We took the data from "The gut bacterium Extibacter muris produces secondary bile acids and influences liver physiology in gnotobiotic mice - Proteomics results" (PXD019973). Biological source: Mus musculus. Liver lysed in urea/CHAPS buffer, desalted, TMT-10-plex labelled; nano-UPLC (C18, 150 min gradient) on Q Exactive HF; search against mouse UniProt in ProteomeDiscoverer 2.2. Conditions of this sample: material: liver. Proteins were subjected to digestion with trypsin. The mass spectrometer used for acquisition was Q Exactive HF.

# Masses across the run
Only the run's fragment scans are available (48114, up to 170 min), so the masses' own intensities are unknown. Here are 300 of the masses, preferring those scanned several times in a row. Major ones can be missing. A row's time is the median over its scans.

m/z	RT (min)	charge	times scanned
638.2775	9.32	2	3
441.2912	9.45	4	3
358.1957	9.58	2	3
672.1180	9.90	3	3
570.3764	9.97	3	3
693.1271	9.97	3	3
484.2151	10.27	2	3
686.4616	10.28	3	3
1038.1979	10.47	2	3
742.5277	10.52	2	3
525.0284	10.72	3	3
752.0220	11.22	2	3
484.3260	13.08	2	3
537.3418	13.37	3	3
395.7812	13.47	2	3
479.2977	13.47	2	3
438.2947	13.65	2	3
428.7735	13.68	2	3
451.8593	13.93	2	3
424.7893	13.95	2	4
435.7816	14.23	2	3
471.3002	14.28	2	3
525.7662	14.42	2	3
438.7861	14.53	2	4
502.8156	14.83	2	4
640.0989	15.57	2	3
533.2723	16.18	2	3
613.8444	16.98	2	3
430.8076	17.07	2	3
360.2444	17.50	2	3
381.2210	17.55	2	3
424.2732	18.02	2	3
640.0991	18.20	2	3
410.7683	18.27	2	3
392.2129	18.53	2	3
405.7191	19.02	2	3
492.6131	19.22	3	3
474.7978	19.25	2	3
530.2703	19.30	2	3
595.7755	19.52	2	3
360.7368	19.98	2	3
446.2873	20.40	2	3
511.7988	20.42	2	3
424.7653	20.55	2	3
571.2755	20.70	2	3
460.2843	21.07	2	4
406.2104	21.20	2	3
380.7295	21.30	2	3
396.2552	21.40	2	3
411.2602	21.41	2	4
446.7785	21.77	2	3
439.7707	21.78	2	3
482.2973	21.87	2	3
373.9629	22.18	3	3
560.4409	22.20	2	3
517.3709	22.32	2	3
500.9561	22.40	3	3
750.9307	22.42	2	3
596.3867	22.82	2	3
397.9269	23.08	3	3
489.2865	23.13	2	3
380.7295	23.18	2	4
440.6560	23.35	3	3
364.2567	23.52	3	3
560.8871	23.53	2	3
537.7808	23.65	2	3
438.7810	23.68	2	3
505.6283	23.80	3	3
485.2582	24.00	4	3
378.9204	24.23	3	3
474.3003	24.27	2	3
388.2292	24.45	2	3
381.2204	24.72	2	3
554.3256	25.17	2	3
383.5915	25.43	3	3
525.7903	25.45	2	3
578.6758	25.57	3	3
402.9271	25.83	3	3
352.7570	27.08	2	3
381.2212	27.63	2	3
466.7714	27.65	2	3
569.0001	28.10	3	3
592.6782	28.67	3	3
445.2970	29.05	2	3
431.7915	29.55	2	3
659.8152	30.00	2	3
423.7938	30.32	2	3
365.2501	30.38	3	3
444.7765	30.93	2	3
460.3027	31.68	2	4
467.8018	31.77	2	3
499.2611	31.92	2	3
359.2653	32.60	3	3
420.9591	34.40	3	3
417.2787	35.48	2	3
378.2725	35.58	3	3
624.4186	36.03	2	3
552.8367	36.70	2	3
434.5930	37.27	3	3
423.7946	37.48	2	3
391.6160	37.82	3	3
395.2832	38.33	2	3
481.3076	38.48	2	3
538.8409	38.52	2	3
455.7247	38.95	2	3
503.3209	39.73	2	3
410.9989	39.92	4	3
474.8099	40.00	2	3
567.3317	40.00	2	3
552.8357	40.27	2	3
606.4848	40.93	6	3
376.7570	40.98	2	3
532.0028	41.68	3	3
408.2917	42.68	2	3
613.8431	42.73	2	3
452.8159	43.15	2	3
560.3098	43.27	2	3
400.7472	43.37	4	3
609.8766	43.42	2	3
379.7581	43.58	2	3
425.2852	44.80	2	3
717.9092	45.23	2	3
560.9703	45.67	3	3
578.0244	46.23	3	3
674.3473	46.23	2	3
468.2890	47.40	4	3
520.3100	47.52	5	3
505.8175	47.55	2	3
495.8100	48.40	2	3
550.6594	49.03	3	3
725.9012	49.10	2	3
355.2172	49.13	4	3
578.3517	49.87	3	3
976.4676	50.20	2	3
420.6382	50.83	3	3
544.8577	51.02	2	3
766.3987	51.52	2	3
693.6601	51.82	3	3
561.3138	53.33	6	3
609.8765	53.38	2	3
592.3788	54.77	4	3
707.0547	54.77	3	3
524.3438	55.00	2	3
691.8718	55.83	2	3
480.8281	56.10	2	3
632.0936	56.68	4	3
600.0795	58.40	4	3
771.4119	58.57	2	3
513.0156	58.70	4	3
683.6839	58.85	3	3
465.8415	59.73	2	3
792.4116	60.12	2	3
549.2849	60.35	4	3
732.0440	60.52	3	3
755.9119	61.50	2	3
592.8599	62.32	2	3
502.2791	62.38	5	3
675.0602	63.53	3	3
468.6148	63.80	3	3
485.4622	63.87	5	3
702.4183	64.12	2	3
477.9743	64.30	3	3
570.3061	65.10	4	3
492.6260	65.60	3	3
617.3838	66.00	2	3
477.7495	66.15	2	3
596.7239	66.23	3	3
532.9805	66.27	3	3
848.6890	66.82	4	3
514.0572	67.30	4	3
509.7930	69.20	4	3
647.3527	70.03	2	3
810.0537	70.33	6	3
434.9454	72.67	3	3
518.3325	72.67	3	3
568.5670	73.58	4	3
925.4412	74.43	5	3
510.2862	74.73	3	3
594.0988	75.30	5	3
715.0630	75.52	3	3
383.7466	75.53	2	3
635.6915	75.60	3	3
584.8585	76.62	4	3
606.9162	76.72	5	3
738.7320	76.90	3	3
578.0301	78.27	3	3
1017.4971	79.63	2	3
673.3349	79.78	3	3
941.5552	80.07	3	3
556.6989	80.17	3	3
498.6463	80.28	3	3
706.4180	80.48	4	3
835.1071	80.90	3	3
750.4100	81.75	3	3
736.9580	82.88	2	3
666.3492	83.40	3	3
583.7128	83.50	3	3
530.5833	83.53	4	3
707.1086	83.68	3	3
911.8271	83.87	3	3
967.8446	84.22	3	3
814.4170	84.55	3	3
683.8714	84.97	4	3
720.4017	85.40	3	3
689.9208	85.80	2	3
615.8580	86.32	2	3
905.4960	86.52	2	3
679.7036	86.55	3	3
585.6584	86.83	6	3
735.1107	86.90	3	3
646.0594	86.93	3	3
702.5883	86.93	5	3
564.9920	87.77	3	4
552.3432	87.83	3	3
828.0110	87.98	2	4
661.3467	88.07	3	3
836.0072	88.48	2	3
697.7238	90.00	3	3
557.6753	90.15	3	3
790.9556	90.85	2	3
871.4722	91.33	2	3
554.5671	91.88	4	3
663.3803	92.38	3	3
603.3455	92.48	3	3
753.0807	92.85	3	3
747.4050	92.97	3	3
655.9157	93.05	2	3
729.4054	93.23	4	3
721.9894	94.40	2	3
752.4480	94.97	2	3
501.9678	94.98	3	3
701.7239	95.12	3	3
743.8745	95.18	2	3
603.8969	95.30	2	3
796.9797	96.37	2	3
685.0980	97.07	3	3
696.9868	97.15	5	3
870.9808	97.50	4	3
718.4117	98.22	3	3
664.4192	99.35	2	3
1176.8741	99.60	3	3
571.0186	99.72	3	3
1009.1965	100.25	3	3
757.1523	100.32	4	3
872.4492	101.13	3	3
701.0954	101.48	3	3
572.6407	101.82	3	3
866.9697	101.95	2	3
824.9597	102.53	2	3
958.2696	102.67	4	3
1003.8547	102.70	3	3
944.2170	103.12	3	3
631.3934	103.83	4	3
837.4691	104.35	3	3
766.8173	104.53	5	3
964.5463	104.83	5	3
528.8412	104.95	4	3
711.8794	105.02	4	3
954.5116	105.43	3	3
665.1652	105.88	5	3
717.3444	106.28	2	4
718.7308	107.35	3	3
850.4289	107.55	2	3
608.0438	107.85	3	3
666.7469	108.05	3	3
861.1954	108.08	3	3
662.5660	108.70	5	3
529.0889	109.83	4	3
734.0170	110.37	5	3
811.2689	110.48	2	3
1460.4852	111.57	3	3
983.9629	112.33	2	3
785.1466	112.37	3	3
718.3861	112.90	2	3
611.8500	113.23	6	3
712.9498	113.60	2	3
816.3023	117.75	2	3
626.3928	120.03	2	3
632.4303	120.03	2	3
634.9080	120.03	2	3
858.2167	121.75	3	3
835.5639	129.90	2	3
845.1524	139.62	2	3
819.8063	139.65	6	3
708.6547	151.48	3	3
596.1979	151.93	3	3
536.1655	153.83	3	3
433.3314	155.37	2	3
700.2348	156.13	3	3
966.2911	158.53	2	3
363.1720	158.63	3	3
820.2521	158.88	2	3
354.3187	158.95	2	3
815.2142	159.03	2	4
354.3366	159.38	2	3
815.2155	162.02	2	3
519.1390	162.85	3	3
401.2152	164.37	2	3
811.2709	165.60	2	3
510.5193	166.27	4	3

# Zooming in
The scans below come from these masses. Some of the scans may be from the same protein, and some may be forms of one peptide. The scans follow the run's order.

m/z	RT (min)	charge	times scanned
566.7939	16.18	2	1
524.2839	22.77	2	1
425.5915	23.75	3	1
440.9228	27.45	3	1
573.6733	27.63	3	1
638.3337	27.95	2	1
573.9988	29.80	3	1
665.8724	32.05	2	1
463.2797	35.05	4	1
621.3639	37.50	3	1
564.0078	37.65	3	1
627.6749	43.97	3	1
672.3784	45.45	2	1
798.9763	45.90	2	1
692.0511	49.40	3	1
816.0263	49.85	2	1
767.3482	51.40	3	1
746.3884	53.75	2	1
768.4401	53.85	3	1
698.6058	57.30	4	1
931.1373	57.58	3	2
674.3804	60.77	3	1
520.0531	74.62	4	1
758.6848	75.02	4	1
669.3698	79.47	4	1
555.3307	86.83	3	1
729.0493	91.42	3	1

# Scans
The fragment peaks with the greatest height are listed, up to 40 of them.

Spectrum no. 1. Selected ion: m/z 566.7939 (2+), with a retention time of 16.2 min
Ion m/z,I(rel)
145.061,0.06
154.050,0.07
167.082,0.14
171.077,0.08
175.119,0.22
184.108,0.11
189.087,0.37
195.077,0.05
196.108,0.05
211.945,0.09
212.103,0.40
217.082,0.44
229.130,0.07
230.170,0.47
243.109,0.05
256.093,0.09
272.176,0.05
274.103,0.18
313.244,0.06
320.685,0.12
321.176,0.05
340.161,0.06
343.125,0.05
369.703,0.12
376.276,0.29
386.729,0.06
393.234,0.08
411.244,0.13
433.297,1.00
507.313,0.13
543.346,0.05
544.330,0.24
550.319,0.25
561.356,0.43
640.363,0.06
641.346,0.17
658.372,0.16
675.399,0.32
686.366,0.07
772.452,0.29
Fragment annotation:
433.297 → y2
230.170 → intact tag
217.082 → b2
561.356 → y3
212.103 → int(PN)
189.087 → a2
675.399 → y4
376.276 → y1
772.452 → y5
544.330 → y3-NH3
274.103 → b3
658.372 → y4-NH3
184.108 → int(PN-CO)
256.093 → b3-H2O
386.729 → y5^2
340.161 → int(PNQ)
145.061 → int(GS)
543.346 → y3-H2O
343.125 → b4-H2O
243.109 → int(NQ)
Best candidate: SEGSPNQGK(tmt) (high, 99%)
Source protein: Ribosome-binding protein 1 (Rrbp1, Q99PL5)

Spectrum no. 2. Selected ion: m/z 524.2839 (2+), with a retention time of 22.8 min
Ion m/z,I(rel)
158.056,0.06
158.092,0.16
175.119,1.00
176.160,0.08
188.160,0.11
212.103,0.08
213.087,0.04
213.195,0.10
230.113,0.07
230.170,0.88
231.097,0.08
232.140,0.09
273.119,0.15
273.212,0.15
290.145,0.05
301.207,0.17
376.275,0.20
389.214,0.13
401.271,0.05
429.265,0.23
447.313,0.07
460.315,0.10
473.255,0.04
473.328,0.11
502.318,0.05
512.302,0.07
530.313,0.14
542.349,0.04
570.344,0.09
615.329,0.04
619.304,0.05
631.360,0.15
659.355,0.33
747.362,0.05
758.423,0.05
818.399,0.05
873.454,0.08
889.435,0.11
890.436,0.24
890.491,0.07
Fragment annotation:
175.119 → y1
230.170 → intact tag
659.355 → b4
429.265 → b2
301.207 → b1
158.092 → y1-NH3
273.119 → y2-NH3
273.212 → a1
631.360 → a4
530.313 → b3
389.214 → y3
212.103 → int(QT-H2O)
231.097 → int(TE)
873.454 → b6
230.113 → int(QT)
512.302 → b3-H2O
290.145 → y2
747.362 → y6
502.318 → a3
619.304 → y5
758.423 → b5
401.271 → a2
213.087 → int(TE-H2O)
Best candidate: (tmt)-AQTEVDR (high, 99%)
Source protein: ELKS/Rab6-interacting/CAST family member 1 (Erc1, Q99MI1)

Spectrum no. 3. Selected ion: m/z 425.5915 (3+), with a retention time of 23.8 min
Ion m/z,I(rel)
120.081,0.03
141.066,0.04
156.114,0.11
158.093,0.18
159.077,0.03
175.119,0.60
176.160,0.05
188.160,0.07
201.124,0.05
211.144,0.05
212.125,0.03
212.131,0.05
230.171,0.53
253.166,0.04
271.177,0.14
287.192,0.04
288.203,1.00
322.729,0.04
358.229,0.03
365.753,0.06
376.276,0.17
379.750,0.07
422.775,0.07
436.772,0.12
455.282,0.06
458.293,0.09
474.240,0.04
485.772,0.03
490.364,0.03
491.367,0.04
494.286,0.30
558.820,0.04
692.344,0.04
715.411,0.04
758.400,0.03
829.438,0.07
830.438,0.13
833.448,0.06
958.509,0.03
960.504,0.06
Fragment annotation:
288.203 → y2
175.119 → y1
230.171 → intact tag
494.286 → b5^2
158.093 → y1-NH3
271.177 → y2-NH3
436.772 → b4^2
379.750 → b3^2
322.729 → b2^2
287.192 → b1
485.772 → b5-NH3^2
Best candidate: (tmt)-GK(tmt)NNDLR (high, 99%)
Source protein: Ribosome-binding protein 1 (Rrbp1, Q99PL5)

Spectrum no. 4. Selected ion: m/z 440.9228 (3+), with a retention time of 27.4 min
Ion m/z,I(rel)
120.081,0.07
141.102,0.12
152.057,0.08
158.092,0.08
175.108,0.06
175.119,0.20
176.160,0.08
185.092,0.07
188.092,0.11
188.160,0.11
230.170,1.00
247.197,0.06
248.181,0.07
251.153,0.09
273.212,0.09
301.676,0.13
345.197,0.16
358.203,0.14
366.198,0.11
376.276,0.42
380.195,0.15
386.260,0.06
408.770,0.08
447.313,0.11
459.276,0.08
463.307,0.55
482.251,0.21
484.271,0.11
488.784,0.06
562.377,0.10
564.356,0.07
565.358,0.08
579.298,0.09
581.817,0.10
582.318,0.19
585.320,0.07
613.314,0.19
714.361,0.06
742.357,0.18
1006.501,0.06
Fragment annotation:
230.170 → intact tag
463.307 → y2
376.276 → y1
613.314 → b3-NH3
742.357 → b4-NH3
345.197 → b1
380.195 → b4^2
484.271 → b2-NH3
562.377 → y3
251.153 → b2^2
488.784 → y6^2
Best candidate: (tmt)-DREEVSK(tmt) (high, 99%)
Source protein: Protein CDV3 (Cdv3, Q4VAA2)

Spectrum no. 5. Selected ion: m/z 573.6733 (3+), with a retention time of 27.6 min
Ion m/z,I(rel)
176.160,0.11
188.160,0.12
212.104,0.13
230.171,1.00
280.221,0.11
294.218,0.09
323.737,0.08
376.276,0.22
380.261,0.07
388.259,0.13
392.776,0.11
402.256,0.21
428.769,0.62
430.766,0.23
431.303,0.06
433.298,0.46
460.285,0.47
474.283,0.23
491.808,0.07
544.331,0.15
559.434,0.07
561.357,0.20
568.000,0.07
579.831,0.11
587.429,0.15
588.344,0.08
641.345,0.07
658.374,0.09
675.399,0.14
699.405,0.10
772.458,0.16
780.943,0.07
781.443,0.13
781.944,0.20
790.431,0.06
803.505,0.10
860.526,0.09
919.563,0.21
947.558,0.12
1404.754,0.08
Relative to scan 1, this peptide measures about 586.42 Da heavier. Recurring here: that scan's y1, y2, y3, y4 and y5. Shifted by that mass: that scan's b2 to 803.505 (b3 here), b3 to 860.526 (b4 here).
Fragment annotation:
230.171 → intact tag
433.298 → y2
474.283 → b5^2
430.766 → b4^2
376.276 → y1
919.563 → a5
402.256 → b3^2
561.357 → y3
772.458 → y5
587.429 → b1
544.331 → y3-NH3
675.399 → y4
212.104 → int(PN)
947.558 → b5
579.831 → b7^2
803.505 → b3
658.374 → y4-NH3
860.526 → b4
294.218 → b1^2
559.434 → a1
568.000 → p-NH3^3
Best candidate: (tmt)-K(tmt)SEGSPNQGK(tmt) (high, 99%)
Source protein: Ribosome-binding protein 1 (Rrbp1, Q99PL5)

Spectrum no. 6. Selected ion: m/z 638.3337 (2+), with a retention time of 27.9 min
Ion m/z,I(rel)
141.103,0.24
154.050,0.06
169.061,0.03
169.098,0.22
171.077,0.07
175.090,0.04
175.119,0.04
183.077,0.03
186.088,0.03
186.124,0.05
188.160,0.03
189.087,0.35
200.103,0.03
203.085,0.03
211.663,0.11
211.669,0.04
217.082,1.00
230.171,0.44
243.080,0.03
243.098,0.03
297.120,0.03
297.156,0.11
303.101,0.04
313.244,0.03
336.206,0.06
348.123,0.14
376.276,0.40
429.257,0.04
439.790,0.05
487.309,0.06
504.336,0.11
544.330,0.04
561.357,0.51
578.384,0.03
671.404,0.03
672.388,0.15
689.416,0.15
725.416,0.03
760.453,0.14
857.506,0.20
Fragment annotation:
217.082 → b2
561.357 → y3
230.171 → intact tag
376.276 → y1
189.087 → a2
141.103 → int(AP-CO)
169.098 → int(AP)
857.506 → y6
672.388 → y4-NH3
689.416 → y4
760.453 → y5
348.123 → b3
504.336 → y2
297.156 → int(PAQ)
487.309 → y2-NH3
429.257 → y6^2
175.090 → int(MA-CO)
544.330 → y3-NH3
186.088 → int(QG)
671.404 → y4-H2O
200.103 → int(AQ)
203.085 → int(MA)
Best candidate: SEMAPAQGQK(tmt) (high, 99%)
Source protein: Ribosome-binding protein 1 (Rrbp1, Q99PL5)

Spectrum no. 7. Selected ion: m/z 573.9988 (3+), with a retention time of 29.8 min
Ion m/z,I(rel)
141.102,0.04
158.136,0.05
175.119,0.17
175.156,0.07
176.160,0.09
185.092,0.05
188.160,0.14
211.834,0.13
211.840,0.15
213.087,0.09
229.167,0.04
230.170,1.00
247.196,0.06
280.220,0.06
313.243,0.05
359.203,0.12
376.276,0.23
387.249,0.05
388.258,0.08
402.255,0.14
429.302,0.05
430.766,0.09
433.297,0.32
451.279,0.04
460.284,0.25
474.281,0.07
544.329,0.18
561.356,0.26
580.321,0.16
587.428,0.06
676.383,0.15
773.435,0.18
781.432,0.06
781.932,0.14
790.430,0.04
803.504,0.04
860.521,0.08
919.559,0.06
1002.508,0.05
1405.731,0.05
Against scan 5, the neutral mass is about 0.98 Da heavier. Shared peaks include scan 5's b3, b3^2, b4, b4^2, b5^2, y1, y2 and y3. Shifted by that mass, divided by the ion's charge: scan 5's b7^2 to 580.321, y4 to 676.383, y5 to 773.435.
Fragment annotation:
230.170 → intact tag
433.297 → y2
561.356 → y3
376.276 → y1
544.329 → y3-NH3
773.435 → y5
580.321 → b7^2
676.383 → y4
402.255 → b3^2
430.766 → b4^2
860.521 → b4
474.281 → b5^2
587.428 → b1
803.504 → b3
Best candidate: (tmt)-K(tmt)SEGSPN(deam)QGK(tmt) (high, 99%)
Source protein: Ribosome-binding protein 1 (Rrbp1, Q99PL5)

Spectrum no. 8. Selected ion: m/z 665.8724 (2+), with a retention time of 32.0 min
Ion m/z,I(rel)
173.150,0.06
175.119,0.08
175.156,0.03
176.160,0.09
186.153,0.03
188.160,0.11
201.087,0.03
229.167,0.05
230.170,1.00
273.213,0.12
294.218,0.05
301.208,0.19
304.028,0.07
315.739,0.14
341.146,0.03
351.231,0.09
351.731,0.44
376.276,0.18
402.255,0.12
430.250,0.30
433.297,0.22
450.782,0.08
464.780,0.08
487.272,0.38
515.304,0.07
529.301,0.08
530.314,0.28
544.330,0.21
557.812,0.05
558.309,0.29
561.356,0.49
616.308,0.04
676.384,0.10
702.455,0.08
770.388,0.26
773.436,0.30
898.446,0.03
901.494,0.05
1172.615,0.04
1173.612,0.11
Fragment annotation:
230.170 → intact tag
561.356 → y3
487.272 → b3
773.436 → y5
430.250 → b2
558.309 → b4
530.314 → a4
770.388 → b6
433.297 → y2
544.330 → y3-NH3
301.208 → b1
376.276 → y1
273.213 → a1
402.255 → a2
676.384 → y4
901.494 → y7
898.446 → b7
341.146 → int(PN(deam)Q)
Best candidate: (tmt)-AEGAPN(deam)QGK(tmt) (high, 99%)
Source protein: Ribosome-binding protein 1 (Rrbp1, Q99PL5)

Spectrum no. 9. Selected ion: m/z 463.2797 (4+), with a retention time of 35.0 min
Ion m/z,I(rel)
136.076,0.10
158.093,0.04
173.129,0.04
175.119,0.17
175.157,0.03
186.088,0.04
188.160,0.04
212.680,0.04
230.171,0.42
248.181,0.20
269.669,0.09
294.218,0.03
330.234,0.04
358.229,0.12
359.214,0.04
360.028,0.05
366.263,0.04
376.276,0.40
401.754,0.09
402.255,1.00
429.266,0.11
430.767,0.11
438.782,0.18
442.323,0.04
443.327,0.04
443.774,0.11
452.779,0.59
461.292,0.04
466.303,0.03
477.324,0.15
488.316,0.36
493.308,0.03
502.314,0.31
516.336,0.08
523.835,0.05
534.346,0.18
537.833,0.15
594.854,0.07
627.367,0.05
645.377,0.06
Fragment annotation:
402.255 → b3^2
452.779 → b4^2
230.171 → intact tag
376.276 → y1
502.314 → b5^2
534.346 → y3
537.833 → b6^2
477.324 → y2
443.774 → b4-H2O^2
516.336 → y3-H2O
594.854 → b7^2
645.377 → y4-NH3
158.093 → int(AN-CO)
186.088 → int(AN)
493.308 → b5-H2O^2
294.218 → b1^2
Best candidate: (tmt)-K(tmt)TDTVANQGTK(tmt) (high, 99%)
Source protein: Ribosome-binding protein 1 (Rrbp1, Q99PL5)

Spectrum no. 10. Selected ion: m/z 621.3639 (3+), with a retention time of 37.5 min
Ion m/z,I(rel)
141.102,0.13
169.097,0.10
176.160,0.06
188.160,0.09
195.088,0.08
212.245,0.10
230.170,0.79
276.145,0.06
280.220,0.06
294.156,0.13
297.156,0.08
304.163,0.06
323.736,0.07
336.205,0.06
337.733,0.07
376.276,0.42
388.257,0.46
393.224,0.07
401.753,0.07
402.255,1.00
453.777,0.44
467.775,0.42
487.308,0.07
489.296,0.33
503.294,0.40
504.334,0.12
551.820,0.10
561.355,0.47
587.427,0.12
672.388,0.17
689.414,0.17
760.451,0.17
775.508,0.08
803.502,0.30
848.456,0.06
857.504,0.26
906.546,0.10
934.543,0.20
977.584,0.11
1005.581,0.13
Compared with scan 6, this peptide measures about 586.42 Da heavier. Shared peaks include scan 6's y1, y2, y3, y4, y5 and y6. Moved by the same mass: that scan's b2 to 803.502 (b3 here), b3 to 934.543 (b4 here).
Fragment annotation:
402.255 → b3^2
230.170 → intact tag
561.355 → y3
467.775 → b4^2
376.276 → y1
503.294 → b5^2
803.502 → b3
857.504 → y6
934.543 → b4
672.388 → y4-NH3
760.451 → y5
689.414 → y4
1005.581 → b5
141.102 → int(AP-CO)
587.427 → b1
504.334 → y2
977.584 → a5
169.097 → int(AP)
906.546 → a4
551.820 → b6^2
775.508 → a3
297.156 → int(PAQ)
487.308 → y2-NH3
337.733 → b2^2
Best candidate: (tmt)-K(tmt)SEMAPAQGQK(tmt) (high, 99%)
Source protein: Ribosome-binding protein 1 (Rrbp1, Q99PL5)

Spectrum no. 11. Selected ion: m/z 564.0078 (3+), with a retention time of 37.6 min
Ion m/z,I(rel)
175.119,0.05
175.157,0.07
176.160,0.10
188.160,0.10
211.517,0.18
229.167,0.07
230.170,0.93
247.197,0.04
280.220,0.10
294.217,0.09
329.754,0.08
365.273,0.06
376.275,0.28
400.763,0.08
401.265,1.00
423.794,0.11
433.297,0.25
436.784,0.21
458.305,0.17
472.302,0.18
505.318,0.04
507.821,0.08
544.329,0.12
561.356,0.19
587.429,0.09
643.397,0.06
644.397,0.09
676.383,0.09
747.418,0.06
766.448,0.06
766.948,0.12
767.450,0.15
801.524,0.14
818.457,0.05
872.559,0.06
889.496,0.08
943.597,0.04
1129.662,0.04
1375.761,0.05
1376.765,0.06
Fragment annotation:
401.265 → b3^2
230.170 → intact tag
376.275 → y1
433.297 → y2
436.784 → b4^2
561.356 → y3
472.302 → b5^2
801.524 → b3
544.329 → y3-NH3
294.217 → b1^2
587.429 → b1
676.383 → y4
889.496 → y7
507.821 → b6^2
747.418 → y5
872.559 → b4
818.457 → y6
943.597 → b5
1129.662 → b7
Best candidate: (tmt)-K(tmt)VDAAAN(deam)QGK(tmt) (high, 99%)
Source protein: Ribosome-binding protein 1 (Rrbp1, Q99PL5)

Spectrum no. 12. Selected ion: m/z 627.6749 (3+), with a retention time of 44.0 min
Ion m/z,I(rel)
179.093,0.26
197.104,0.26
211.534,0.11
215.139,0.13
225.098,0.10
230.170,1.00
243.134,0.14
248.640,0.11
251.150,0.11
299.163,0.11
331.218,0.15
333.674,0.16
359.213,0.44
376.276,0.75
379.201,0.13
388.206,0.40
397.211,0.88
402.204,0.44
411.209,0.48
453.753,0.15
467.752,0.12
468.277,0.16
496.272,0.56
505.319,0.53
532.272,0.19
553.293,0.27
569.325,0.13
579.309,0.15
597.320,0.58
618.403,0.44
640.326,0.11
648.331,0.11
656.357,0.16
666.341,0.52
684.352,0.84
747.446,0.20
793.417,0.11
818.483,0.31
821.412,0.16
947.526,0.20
Fragment annotation:
230.170 → intact tag
684.352 → b4
376.276 → y1
597.320 → b3
496.272 → b2
505.319 → y2
666.341 → b4-H2O
411.209 → b5^2
402.204 → b5-H2O^2
359.213 → b1
618.403 → y3
818.483 → y5
197.104 → int(SH-CO)
747.446 → y4
947.526 → y6
532.272 → b7^2
656.357 → a4
468.277 → a2
821.412 → b5
333.674 → b4-H2O^2
331.218 → a1
579.309 → b3-H2O
243.134 → int(LE)
215.139 → int(LE-CO)
569.325 → a3
467.752 → b6^2
299.163 → b3^2
248.640 → b2^2
793.417 → a5
251.150 → int(HL)
225.098 → int(SH)
Best candidate: (tmt)-EHTSHLEAELEK(tmt) (high, 99%)
Source protein: Ribosome-binding protein 1 (Rrbp1, Q99PL5)

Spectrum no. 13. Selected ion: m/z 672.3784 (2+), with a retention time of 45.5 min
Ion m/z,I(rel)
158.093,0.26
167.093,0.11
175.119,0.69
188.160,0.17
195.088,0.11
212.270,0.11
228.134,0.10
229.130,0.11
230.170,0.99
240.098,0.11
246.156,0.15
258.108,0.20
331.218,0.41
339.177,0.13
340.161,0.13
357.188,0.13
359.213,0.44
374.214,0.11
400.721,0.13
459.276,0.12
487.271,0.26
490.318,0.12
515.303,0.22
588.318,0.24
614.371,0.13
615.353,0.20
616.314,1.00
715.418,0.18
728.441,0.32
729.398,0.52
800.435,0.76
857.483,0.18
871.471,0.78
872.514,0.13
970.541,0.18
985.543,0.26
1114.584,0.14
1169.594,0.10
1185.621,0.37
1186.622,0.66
Fragment annotation:
616.314 → b3
230.170 → intact tag
871.471 → b6
800.435 → b5
175.119 → y1
729.398 → b4
359.213 → b1
331.218 → a1
728.441 → y7
985.543 → y9
158.093 → y1-NH3
487.271 → b2
588.318 → a3
615.353 → y6
258.108 → int(QE)
857.483 → y8
970.541 → b7
246.156 → y2
357.188 → y3-NH3
459.276 → a2
240.098 → int(QE-H2O)
229.130 → y2-NH3
374.214 → y3
228.134 → int(VQ)
Best candidate: (tmt)-EQEIAAVQAR (high, 99%)
Source protein: Ribosome-binding protein 1 (Rrbp1, Q99PL5)

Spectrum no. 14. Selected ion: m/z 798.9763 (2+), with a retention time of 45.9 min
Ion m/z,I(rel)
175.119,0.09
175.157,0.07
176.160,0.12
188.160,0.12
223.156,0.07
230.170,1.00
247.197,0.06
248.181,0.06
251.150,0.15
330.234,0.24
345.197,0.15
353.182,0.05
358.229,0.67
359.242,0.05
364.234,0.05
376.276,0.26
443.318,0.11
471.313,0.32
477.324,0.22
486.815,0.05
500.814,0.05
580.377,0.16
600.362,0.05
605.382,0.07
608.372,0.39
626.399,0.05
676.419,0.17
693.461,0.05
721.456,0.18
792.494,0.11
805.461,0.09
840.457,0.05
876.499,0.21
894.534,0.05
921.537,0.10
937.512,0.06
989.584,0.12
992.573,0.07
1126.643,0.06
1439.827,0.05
Fragment annotation:
230.170 → intact tag
358.229 → b1
608.372 → b3
471.313 → b2
376.276 → y1
330.234 → a1
477.324 → y2
876.499 → y6
721.456 → b4
676.419 → y4
580.377 → a3
251.150 → int(LH)
989.584 → y7
443.318 → a2
792.494 → b5
921.537 → b6
805.461 → y5
992.573 → b7
605.382 → y3
223.156 → int(LH-CO)
1126.643 → y8
364.234 → int(LHL)
693.461 → a4
Best candidate: (tmt)-QLHLAEAQTK(tmt) (high, 99%)
Source protein: Ribosome-binding protein 1 (Rrbp1, Q99PL5)

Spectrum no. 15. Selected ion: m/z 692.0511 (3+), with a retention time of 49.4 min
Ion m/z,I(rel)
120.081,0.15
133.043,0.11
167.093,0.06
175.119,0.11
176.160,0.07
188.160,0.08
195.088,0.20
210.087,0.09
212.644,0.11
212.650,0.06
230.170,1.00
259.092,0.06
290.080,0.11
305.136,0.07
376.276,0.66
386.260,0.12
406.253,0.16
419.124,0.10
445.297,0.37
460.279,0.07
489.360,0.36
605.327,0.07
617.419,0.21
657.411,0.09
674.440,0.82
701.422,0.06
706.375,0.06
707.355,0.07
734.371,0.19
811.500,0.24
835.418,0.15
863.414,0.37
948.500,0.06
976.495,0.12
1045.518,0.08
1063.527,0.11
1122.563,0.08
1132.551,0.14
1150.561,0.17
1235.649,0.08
Fragment annotation:
230.170 → intact tag
674.440 → y4
376.276 → y1
863.414 → b5
445.297 → b2
489.360 → y2
811.500 → y5
617.419 → y3
195.088 → int(HG)
734.371 → b4
1150.561 → b8
406.253 → y5^2
835.418 → a5
1132.551 → b8-H2O
976.495 → b6
290.080 → int(C(cam)E)
133.043 → immonium C(cam)
1063.527 → b7
419.124 → int(C(cam)EE)
657.411 → y4-NH3
1122.563 → a8
1045.518 → b7-H2O
605.327 → b3
167.093 → int(HG-CO)
948.500 → a6
259.092 → int(EE)
706.375 → a4
Best candidate: SK(tmt)C(cam)EELSSLHGQLK(tmt) (high, 99%)
Source protein: Ribosome-binding protein 1 (Rrbp1, Q99PL5)

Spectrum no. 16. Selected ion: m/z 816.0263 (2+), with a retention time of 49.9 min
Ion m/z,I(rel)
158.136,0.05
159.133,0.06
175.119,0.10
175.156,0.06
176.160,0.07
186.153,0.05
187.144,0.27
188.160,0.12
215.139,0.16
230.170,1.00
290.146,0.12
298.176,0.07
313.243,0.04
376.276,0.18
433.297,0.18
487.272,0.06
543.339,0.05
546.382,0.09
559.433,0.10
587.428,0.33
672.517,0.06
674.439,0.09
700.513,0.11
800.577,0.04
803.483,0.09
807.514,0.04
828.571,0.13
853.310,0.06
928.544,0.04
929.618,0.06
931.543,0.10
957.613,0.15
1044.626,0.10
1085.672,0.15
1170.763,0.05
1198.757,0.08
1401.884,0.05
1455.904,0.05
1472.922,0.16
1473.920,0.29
Fragment annotation:
230.170 → intact tag
587.428 → b1
376.276 → y1
433.297 → y2
957.613 → b4
1085.672 → b5
828.571 → b3
700.513 → b2
1044.626 → y7
559.433 → a1
931.543 → y6
674.439 → y4
803.483 → y5
546.382 → y3
1198.757 → b6
929.618 → a4
672.517 → a2
543.339 → b5^2
1170.763 → a6
800.577 → a3
807.514 → p-NH3^2
Best candidate: (tmt)-K(tmt)LQEQLGK(tmt) (high, 99%)
Source protein: Ribosome-binding protein 1 (Rrbp1, Q99PL5)

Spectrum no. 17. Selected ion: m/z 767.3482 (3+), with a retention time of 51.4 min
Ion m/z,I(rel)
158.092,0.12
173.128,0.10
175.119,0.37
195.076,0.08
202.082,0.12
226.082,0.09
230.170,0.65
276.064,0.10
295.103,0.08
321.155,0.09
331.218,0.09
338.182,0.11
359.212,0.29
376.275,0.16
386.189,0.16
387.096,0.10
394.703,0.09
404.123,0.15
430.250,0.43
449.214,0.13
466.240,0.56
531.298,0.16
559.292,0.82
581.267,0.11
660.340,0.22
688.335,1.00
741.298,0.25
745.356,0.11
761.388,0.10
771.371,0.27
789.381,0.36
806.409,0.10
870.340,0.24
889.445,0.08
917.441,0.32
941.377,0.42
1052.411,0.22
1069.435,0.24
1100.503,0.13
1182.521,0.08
Fragment annotation:
688.335 → b4
559.292 → b3
230.170 → intact tag
466.240 → y3
430.250 → b2
941.377 → y7
175.119 → y1
789.381 → b5
917.441 → b6
359.212 → b1
771.371 → b5-H2O
741.298 → y5
870.340 → y6
1069.435 → y8
1052.411 → y8-NH3
660.340 → a4
531.298 → a3
404.123 → int(C(cam)DQ)
1100.503 → b8-H2O
449.214 → y3-NH3
158.092 → y1-NH3
202.082 → int(NS)
338.182 → y2
581.267 → y4
276.064 → int(C(cam)D)
761.388 → a5
331.218 → a1
321.155 → y2-NH3
889.445 → a6
1182.521 → y9
Best candidate: (tmt)-EAEETQNSLQAEC(cam)DQYR (high, 99%)
Source protein: Ribosome-binding protein 1 (Rrbp1, Q99PL5)

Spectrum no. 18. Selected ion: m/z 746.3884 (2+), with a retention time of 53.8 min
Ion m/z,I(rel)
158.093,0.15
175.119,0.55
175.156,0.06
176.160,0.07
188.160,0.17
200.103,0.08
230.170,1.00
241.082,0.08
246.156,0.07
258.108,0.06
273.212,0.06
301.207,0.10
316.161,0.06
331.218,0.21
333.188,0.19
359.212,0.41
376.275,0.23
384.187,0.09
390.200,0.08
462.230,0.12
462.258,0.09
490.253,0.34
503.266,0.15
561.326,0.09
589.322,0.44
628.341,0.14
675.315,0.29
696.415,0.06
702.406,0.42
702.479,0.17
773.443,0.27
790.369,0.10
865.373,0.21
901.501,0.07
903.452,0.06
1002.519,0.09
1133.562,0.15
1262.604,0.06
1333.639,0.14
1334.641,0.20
Fragment annotation:
230.170 → intact tag
175.119 → y1
589.322 → b3
702.406 → b4
359.212 → b1
490.253 → b2
773.443 → b5
331.218 → a1
333.188 → y3
158.093 → y1-NH3
1133.562 → y10
462.230 → y4
790.369 → y7
1002.519 → y9
561.326 → a3
462.258 → a2
200.103 → int(AQ)
901.501 → b6
246.156 → y2
903.452 → y8
258.108 → int(QE)
316.161 → y3-NH3
Best candidate: (tmt)-EMVLAQEESAR (high, 99%)
Source protein: ELKS/Rab6-interacting/CAST family member 1 (Erc1, Q99MI1)

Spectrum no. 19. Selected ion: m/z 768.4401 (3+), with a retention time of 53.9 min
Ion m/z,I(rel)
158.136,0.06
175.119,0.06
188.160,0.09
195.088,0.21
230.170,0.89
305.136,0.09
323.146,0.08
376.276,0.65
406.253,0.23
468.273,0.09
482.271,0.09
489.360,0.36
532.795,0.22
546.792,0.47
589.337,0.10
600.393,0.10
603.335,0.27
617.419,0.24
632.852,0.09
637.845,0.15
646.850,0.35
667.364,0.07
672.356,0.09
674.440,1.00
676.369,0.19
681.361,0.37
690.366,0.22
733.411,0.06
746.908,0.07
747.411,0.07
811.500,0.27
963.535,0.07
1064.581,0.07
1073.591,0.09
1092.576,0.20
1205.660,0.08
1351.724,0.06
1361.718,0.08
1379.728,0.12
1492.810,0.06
Relative to scan 15, this peptide measures about 229.17 Da heavier. The peaks in common include scan 15's y1, y2, y3, y4, y5 and y5^2. Moved by the same mass: scan 15's b4 to 963.535, b5 to 1092.576, b6 to 1205.660, b8 to 1379.728.
Fragment annotation:
674.440 → y4
230.170 → intact tag
376.276 → y1
546.792 → b5^2
681.361 → b8-H2O^2
489.360 → y2
646.850 → b7^2
811.500 → y5
603.335 → b6^2
617.419 → y3
406.253 → y5^2
690.366 → b8^2
195.088 → int(HG)
1092.576 → b5
637.845 → b7-H2O^2
1379.728 → b8
600.393 → y3-NH3
482.271 → b4^2
1205.660 → b6
1361.718 → b8-H2O
323.146 → int(HGQ)
1064.581 → a5
747.411 → b9^2 isotope
746.908 → b9^2
963.535 → b4
1351.724 → a8
1492.810 → b9
Best candidate: (tmt)-SK(tmt)C(cam)EELSSLHGQLK(tmt) (high, 99%)
Source protein: Ribosome-binding protein 1 (Rrbp1, Q99PL5)

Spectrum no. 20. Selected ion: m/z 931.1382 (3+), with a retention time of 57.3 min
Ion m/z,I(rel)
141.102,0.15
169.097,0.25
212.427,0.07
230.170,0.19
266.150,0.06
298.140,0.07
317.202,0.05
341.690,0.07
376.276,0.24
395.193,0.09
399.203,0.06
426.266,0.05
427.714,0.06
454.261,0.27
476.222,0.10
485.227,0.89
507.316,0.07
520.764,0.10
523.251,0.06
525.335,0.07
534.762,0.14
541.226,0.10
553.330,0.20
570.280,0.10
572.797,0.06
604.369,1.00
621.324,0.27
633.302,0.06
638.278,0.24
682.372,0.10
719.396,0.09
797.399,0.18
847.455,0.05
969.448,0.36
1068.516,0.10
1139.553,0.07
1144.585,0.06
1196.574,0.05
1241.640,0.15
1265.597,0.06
Fragment annotation:
604.369 → y3
485.227 → b7^2
969.448 → b7
621.324 → y9^2
454.261 → b2
169.097 → int(PA)
376.276 → y1
638.278 → int(PPAEQD)
553.330 → b3
230.170 → intact tag
797.399 → b5
1241.640 → y9
141.102 → int(PA-CO)
534.762 → b8^2
541.226 → int(PAEQD)
1068.516 → b8
682.372 → b4
570.280 → b9^2
476.222 → b7-H2O^2
395.193 → int(PPAE)
719.396 → y4
298.140 → int(PAE)
525.335 → a3
1139.553 → b9
341.690 → b4^2
507.316 → y2
523.251 → int(PPAEQ)
427.714 → b6^2
1265.597 → b11-H2O
1144.585 → y8
572.797 → y8^2
399.203 → b5^2
266.150 → int(PPA)
633.302 → b11-H2O^2
426.266 → a2
317.202 → b1
1196.574 → b10
847.455 → y5
Best candidate: (tmt)-SHVEDGDVAGSPAVPPAEQDPMK(tmt) (high, 99%)
Source protein: Ribosome-binding protein 1 (Rrbp1, Q99PL5)

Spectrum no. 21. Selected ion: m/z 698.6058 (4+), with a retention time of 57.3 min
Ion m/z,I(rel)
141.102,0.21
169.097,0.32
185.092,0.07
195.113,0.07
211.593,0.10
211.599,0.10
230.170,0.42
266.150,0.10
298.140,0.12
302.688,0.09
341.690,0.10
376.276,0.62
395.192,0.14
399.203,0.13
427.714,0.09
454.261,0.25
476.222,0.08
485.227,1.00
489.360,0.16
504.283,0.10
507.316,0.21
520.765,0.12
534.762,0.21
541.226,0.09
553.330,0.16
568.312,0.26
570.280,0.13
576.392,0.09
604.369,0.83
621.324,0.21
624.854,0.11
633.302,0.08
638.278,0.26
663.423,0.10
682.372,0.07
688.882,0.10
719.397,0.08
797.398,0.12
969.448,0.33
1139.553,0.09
Same neutral mass as scan 20, at another charge and at about the same time. Shared peaks include that scan's b8^2, b9, b9^2, y1, y2, y3, y4 and y9^2.
Fragment annotation:
485.227 → b7^2
604.369 → y3
376.276 → y1
230.170 → intact tag
969.448 → b7
169.097 → int(PA)
638.278 → int(PPAEQD)
454.261 → b2
621.324 → y9^2
507.316 → y2
534.762 → b8^2
141.102 → int(PA-CO)
553.330 → b3
395.192 → int(PPAE)
570.280 → b9^2
399.203 → b5^2
797.398 → b5
298.140 → int(PAE)
266.150 → int(PPA)
341.690 → b4^2
302.688 → y3^2
427.714 → b6^2
541.226 → int(PAEQD)
1139.553 → b9
633.302 → b11-H2O^2
476.222 → b7-H2O^2
719.397 → y4
682.372 → b4
195.113 → int(PP)
185.092 → int(SP)
Best candidate: (tmt)-SHVEDGDVAGSPAVPPAEQDPMK(tmt) (high, 99%)
Source protein: Ribosome-binding protein 1 (Rrbp1, Q99PL5)

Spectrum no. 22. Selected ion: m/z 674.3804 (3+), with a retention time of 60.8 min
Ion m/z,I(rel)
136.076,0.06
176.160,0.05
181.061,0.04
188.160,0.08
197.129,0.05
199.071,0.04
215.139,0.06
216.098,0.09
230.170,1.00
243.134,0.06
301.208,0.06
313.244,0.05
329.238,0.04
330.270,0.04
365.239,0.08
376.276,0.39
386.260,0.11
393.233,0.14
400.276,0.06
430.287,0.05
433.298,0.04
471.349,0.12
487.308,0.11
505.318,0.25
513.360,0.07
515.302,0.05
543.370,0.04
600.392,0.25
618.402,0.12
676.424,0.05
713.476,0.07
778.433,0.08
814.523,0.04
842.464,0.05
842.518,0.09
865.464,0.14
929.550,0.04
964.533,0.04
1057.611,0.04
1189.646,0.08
Fragment annotation:
230.170 → intact tag
376.276 → y1
505.318 → y2
600.392 → b3
865.464 → y5
618.402 → y3
471.349 → b2
487.308 → y2-H2O
216.098 → int(SQ)
842.518 → b5
778.433 → y4
713.476 → b4
215.139 → int(EL-CO)
243.134 → int(EL)
1057.611 → b7
929.550 → b6
964.533 → y6
814.523 → a5
Best candidate: LK(tmt)ELESQVSC(cam)LEK(tmt) (high, 99%)
Source protein: Ribosome-binding protein 1 (Rrbp1, Q99PL5)

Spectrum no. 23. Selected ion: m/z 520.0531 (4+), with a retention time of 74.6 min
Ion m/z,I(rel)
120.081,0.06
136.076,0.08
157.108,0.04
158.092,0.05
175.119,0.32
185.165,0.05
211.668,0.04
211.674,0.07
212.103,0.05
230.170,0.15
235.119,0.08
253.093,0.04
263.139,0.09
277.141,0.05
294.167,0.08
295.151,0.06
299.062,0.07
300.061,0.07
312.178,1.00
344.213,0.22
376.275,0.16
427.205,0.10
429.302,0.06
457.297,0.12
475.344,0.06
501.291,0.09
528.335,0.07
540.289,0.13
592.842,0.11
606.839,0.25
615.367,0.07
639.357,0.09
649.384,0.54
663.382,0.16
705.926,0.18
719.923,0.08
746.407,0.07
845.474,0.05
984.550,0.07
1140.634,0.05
Fragment annotation:
312.178 → y2
175.119 → y1
606.839 → b10^2
344.213 → b1
663.382 → b11^2
230.170 → intact tag
540.289 → y4
457.297 → b2
427.205 → y3
639.357 → y5
501.291 → b7^2
294.167 → y2-H2O
719.923 → b12^2
615.367 → b4
984.550 → b7-NH3
746.407 → b5
528.335 → b3
295.151 → y2-NH3
429.302 → a2
212.103 → int(PGG)
158.092 → y1-NH3
845.474 → b6
157.108 → y1-H2O
253.093 → int(DH)
Best candidate: (tmt)-NIASMVRPGGLLVIDHR (high, 99%)
Source protein: Glycine N-methyltransferase (Gnmt, Q9QXF8)

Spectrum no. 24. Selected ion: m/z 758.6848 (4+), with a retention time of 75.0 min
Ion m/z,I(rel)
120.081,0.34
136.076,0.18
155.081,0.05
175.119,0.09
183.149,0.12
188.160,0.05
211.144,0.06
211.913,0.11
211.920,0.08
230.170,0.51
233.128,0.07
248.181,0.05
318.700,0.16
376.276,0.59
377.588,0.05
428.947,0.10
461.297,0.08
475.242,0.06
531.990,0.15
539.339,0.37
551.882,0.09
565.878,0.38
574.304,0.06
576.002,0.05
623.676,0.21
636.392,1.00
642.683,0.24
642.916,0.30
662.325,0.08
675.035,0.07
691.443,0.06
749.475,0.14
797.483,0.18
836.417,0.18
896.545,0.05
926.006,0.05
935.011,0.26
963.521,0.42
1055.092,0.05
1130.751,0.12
Fragment annotation:
636.392 → y3
376.276 → y1
230.170 → intact tag
963.521 → b12^2
565.878 → b4^2
539.339 → y2
120.081 → immonium F
642.916 → b6^2
935.011 → b11^2
642.683 → b12^3
623.676 → b11^3
136.076 → immonium Y
797.483 → b9^2
318.700 → y3^2
531.990 → b9^3
749.475 → y4
183.149 → int(PL-CO)
1130.751 → b4
428.947 → b6^3
461.297 → b7^3
675.035 → b13^3
211.144 → int(PL)
691.443 → b7^2
377.588 → b4^3
155.081 → int(PG)
926.006 → b11-H2O^2
896.545 → y5
Best candidate: (tmt)-K(tmt)K(tmt)GEPGPPDC(cam)DGPLFLPYK(tmt) (high, 99%)
Source protein: Ribosome-binding protein 1 (Rrbp1, Q99PL5)

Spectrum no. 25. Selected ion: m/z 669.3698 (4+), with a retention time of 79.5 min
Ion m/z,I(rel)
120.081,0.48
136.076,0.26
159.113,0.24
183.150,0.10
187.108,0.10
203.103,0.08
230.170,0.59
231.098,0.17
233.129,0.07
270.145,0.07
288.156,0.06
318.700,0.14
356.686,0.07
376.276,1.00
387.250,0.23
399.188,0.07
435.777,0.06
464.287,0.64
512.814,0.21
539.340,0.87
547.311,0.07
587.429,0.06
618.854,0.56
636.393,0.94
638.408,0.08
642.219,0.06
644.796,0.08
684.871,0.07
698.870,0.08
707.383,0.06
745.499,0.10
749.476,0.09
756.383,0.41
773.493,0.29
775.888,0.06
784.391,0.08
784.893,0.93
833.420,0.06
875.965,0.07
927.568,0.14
Compared with scan 24, the neutral mass is about 357.26 Da lighter. The peaks in common include that scan's y1, y2, y3, y3^2 and y4. Moved by the same mass, divided by the ion's charge: scan 24's b4 to 773.493 (b3 here), b4^2 to 387.250 (b3^2 here), b6^2 to 464.287 (b5^2 here), b7^2 to 512.814 (b6^2 here), b9^2 to 618.854 (b8^2 here).
Fragment annotation:
376.276 → y1
636.393 → y3
784.893 → b11^2
539.340 → y2
464.287 → b5^2
230.170 → intact tag
618.854 → b8^2
120.081 → immonium F
756.383 → b10^2
773.493 → b3
136.076 → immonium Y
387.250 → b3^2
512.814 → b6^2
927.568 → b5
318.700 → y3^2
745.499 → a3
749.476 → y4
698.870 → b9^2
775.888 → b11-H2O^2
642.219 → int(PPDC(cam)DG)
587.429 → b1
833.420 → b12^2
435.777 → b4^2
Best candidate: (tmt)-K(tmt)GEPGPPDC(cam)DGPLFLPYK(tmt) (high, 99%)
Source protein: Ribosome-binding protein 1 (Rrbp1, Q99PL5)

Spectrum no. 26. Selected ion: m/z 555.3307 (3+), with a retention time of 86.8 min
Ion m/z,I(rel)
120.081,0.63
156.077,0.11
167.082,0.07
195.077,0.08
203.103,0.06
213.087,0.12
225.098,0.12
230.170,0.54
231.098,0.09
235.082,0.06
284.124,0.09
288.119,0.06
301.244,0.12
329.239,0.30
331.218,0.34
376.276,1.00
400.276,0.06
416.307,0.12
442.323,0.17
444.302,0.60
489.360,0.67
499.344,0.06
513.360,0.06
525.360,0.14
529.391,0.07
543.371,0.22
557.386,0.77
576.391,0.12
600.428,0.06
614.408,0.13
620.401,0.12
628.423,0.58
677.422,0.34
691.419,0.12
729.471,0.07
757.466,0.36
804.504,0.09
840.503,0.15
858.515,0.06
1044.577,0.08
Fragment annotation:
376.276 → y1
557.386 → b3
489.360 → y2
444.302 → b2
628.423 → b4
230.170 → intact tag
757.466 → b5
331.218 → b1
677.422 → y4
840.503 → b6-H2O
620.401 → y3
416.307 → a2
213.087 → int(ET-H2O)
231.098 → int(ET)
1044.577 → b8
529.391 → a3
729.471 → a5
600.428 → a4
203.103 → int(ET-CO)
858.515 → b6
288.119 → int(TEG)
Best candidate: (tmt)-TILAETEGMLK(tmt) (high, 99%)
Source protein: Ribosome-binding protein 1 (Rrbp1, Q99PL5)

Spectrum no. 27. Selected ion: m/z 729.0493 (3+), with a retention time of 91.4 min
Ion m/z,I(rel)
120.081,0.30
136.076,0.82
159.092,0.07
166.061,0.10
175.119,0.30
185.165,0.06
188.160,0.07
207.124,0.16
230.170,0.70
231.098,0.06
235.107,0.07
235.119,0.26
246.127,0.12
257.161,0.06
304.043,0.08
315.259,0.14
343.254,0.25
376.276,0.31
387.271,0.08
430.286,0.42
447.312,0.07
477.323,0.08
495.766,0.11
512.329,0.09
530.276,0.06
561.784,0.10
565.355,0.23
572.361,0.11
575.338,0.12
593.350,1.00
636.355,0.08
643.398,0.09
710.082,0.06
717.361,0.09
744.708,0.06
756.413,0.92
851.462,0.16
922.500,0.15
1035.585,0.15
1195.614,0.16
Fragment annotation:
593.350 → b3
756.413 → b4
136.076 → immonium Y
230.170 → intact tag
430.286 → b2
120.081 → immonium F
175.119 → y1
235.119 → int(PH)
343.254 → b1
565.355 → a3
207.124 → int(PH-CO)
1195.614 → y10
851.462 → y7
1035.585 → y9
922.500 → y8
315.259 → a1
575.338 → b3-H2O
495.766 → b6^2
387.271 → y3
235.107 → int(SF)
257.161 → y2-NH3
231.098 → int(TE)
Best candidate: (tmt)-LSYYPHC(cam)LASFTELVR (high, 99%)
Source protein: Glycine N-methyltransferase (Gnmt, Q9QXF8)

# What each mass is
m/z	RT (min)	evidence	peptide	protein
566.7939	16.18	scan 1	SEGSPNQGK(tmt)	Rrbp1
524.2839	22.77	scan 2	(tmt)-AQTEVDR	Erc1
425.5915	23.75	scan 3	(tmt)-GK(tmt)NNDLR	Rrbp1
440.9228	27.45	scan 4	(tmt)-DREEVSK(tmt)	Cdv3
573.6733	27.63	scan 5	(tmt)-K(tmt)SEGSPNQGK(tmt)	Rrbp1
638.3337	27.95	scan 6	SEMAPAQGQK(tmt)	Rrbp1
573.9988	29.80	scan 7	(tmt)-K(tmt)SEGSPN(deam)QGK(tmt)	Rrbp1
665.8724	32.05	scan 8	(tmt)-AEGAPN(deam)QGK(tmt)	Rrbp1
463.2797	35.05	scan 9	(tmt)-K(tmt)TDTVANQGTK(tmt)	Rrbp1
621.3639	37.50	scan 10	(tmt)-K(tmt)SEMAPAQGQK(tmt)	Rrbp1
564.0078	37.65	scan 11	(tmt)-K(tmt)VDAAAN(deam)QGK(tmt)	Rrbp1
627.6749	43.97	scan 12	(tmt)-EHTSHLEAELEK(tmt)	Rrbp1
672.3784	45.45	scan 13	(tmt)-EQEIAAVQAR	Rrbp1
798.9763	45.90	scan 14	(tmt)-QLHLAEAQTK(tmt)	Rrbp1
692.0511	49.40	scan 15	SK(tmt)C(cam)EELSSLHGQLK(tmt)	Rrbp1
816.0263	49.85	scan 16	(tmt)-K(tmt)LQEQLGK(tmt)	Rrbp1
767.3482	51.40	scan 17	(tmt)-EAEETQNSLQAEC(cam)DQYR	Rrbp1
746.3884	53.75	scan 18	(tmt)-EMVLAQEESAR	Erc1
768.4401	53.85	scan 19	(tmt)-SK(tmt)C(cam)EELSSLHGQLK(tmt)	Rrbp1
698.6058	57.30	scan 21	(tmt)-SHVEDGDVAGSPAVPPAEQDPMK(tmt)	Rrbp1
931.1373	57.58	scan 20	(tmt)-SHVEDGDVAGSPAVPPAEQDPMK(tmt)	Rrbp1
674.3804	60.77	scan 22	LK(tmt)ELESQVSC(cam)LEK(tmt)	Rrbp1
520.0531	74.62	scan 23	(tmt)-NIASMVRPGGLLVIDHR	Gnmt
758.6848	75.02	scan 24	(tmt)-K(tmt)K(tmt)GEPGPPDC(cam)DGPLFLPYK(tmt)	Rrbp1
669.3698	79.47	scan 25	(tmt)-K(tmt)GEPGPPDC(cam)DGPLFLPYK(tmt)	Rrbp1
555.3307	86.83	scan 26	(tmt)-TILAETEGMLK(tmt)	Rrbp1
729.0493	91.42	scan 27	(tmt)-LSYYPHC(cam)LASFTELVR	Gnmt

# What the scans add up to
- Scans 1, 3, 5, 6, 7, 8, 9, 10, 11, 12, 13, 14, 15, 16, 17, 19, 20, 21, 22, 24, 25 and 26: 19 peptides of Ribosome-binding protein 1 (Rrbp1, Q99PL5). These scans cover residues 742-752, 762-771, 773-781, 792-812, 836-854, 955-964, 1134-1147, 1189-1201, 1215-1221, 1255-1264, 1315-1342, 1395-1406, 1462-1484 and 1585-1592 of its 1605 residues.
- Scans 2 and 18: 2 peptides of ELKS/Rab6-interacting/CAST family member 1 (Erc1, Q99MI1). These scans cover residues 754-760 and 861-871 of its 1120 residues.
- Scans 23 and 27: 2 peptides of Glycine N-methyltransferase (Gnmt, Q9QXF8). These scans cover residues 160-176 and 241-256 of its 293 residues.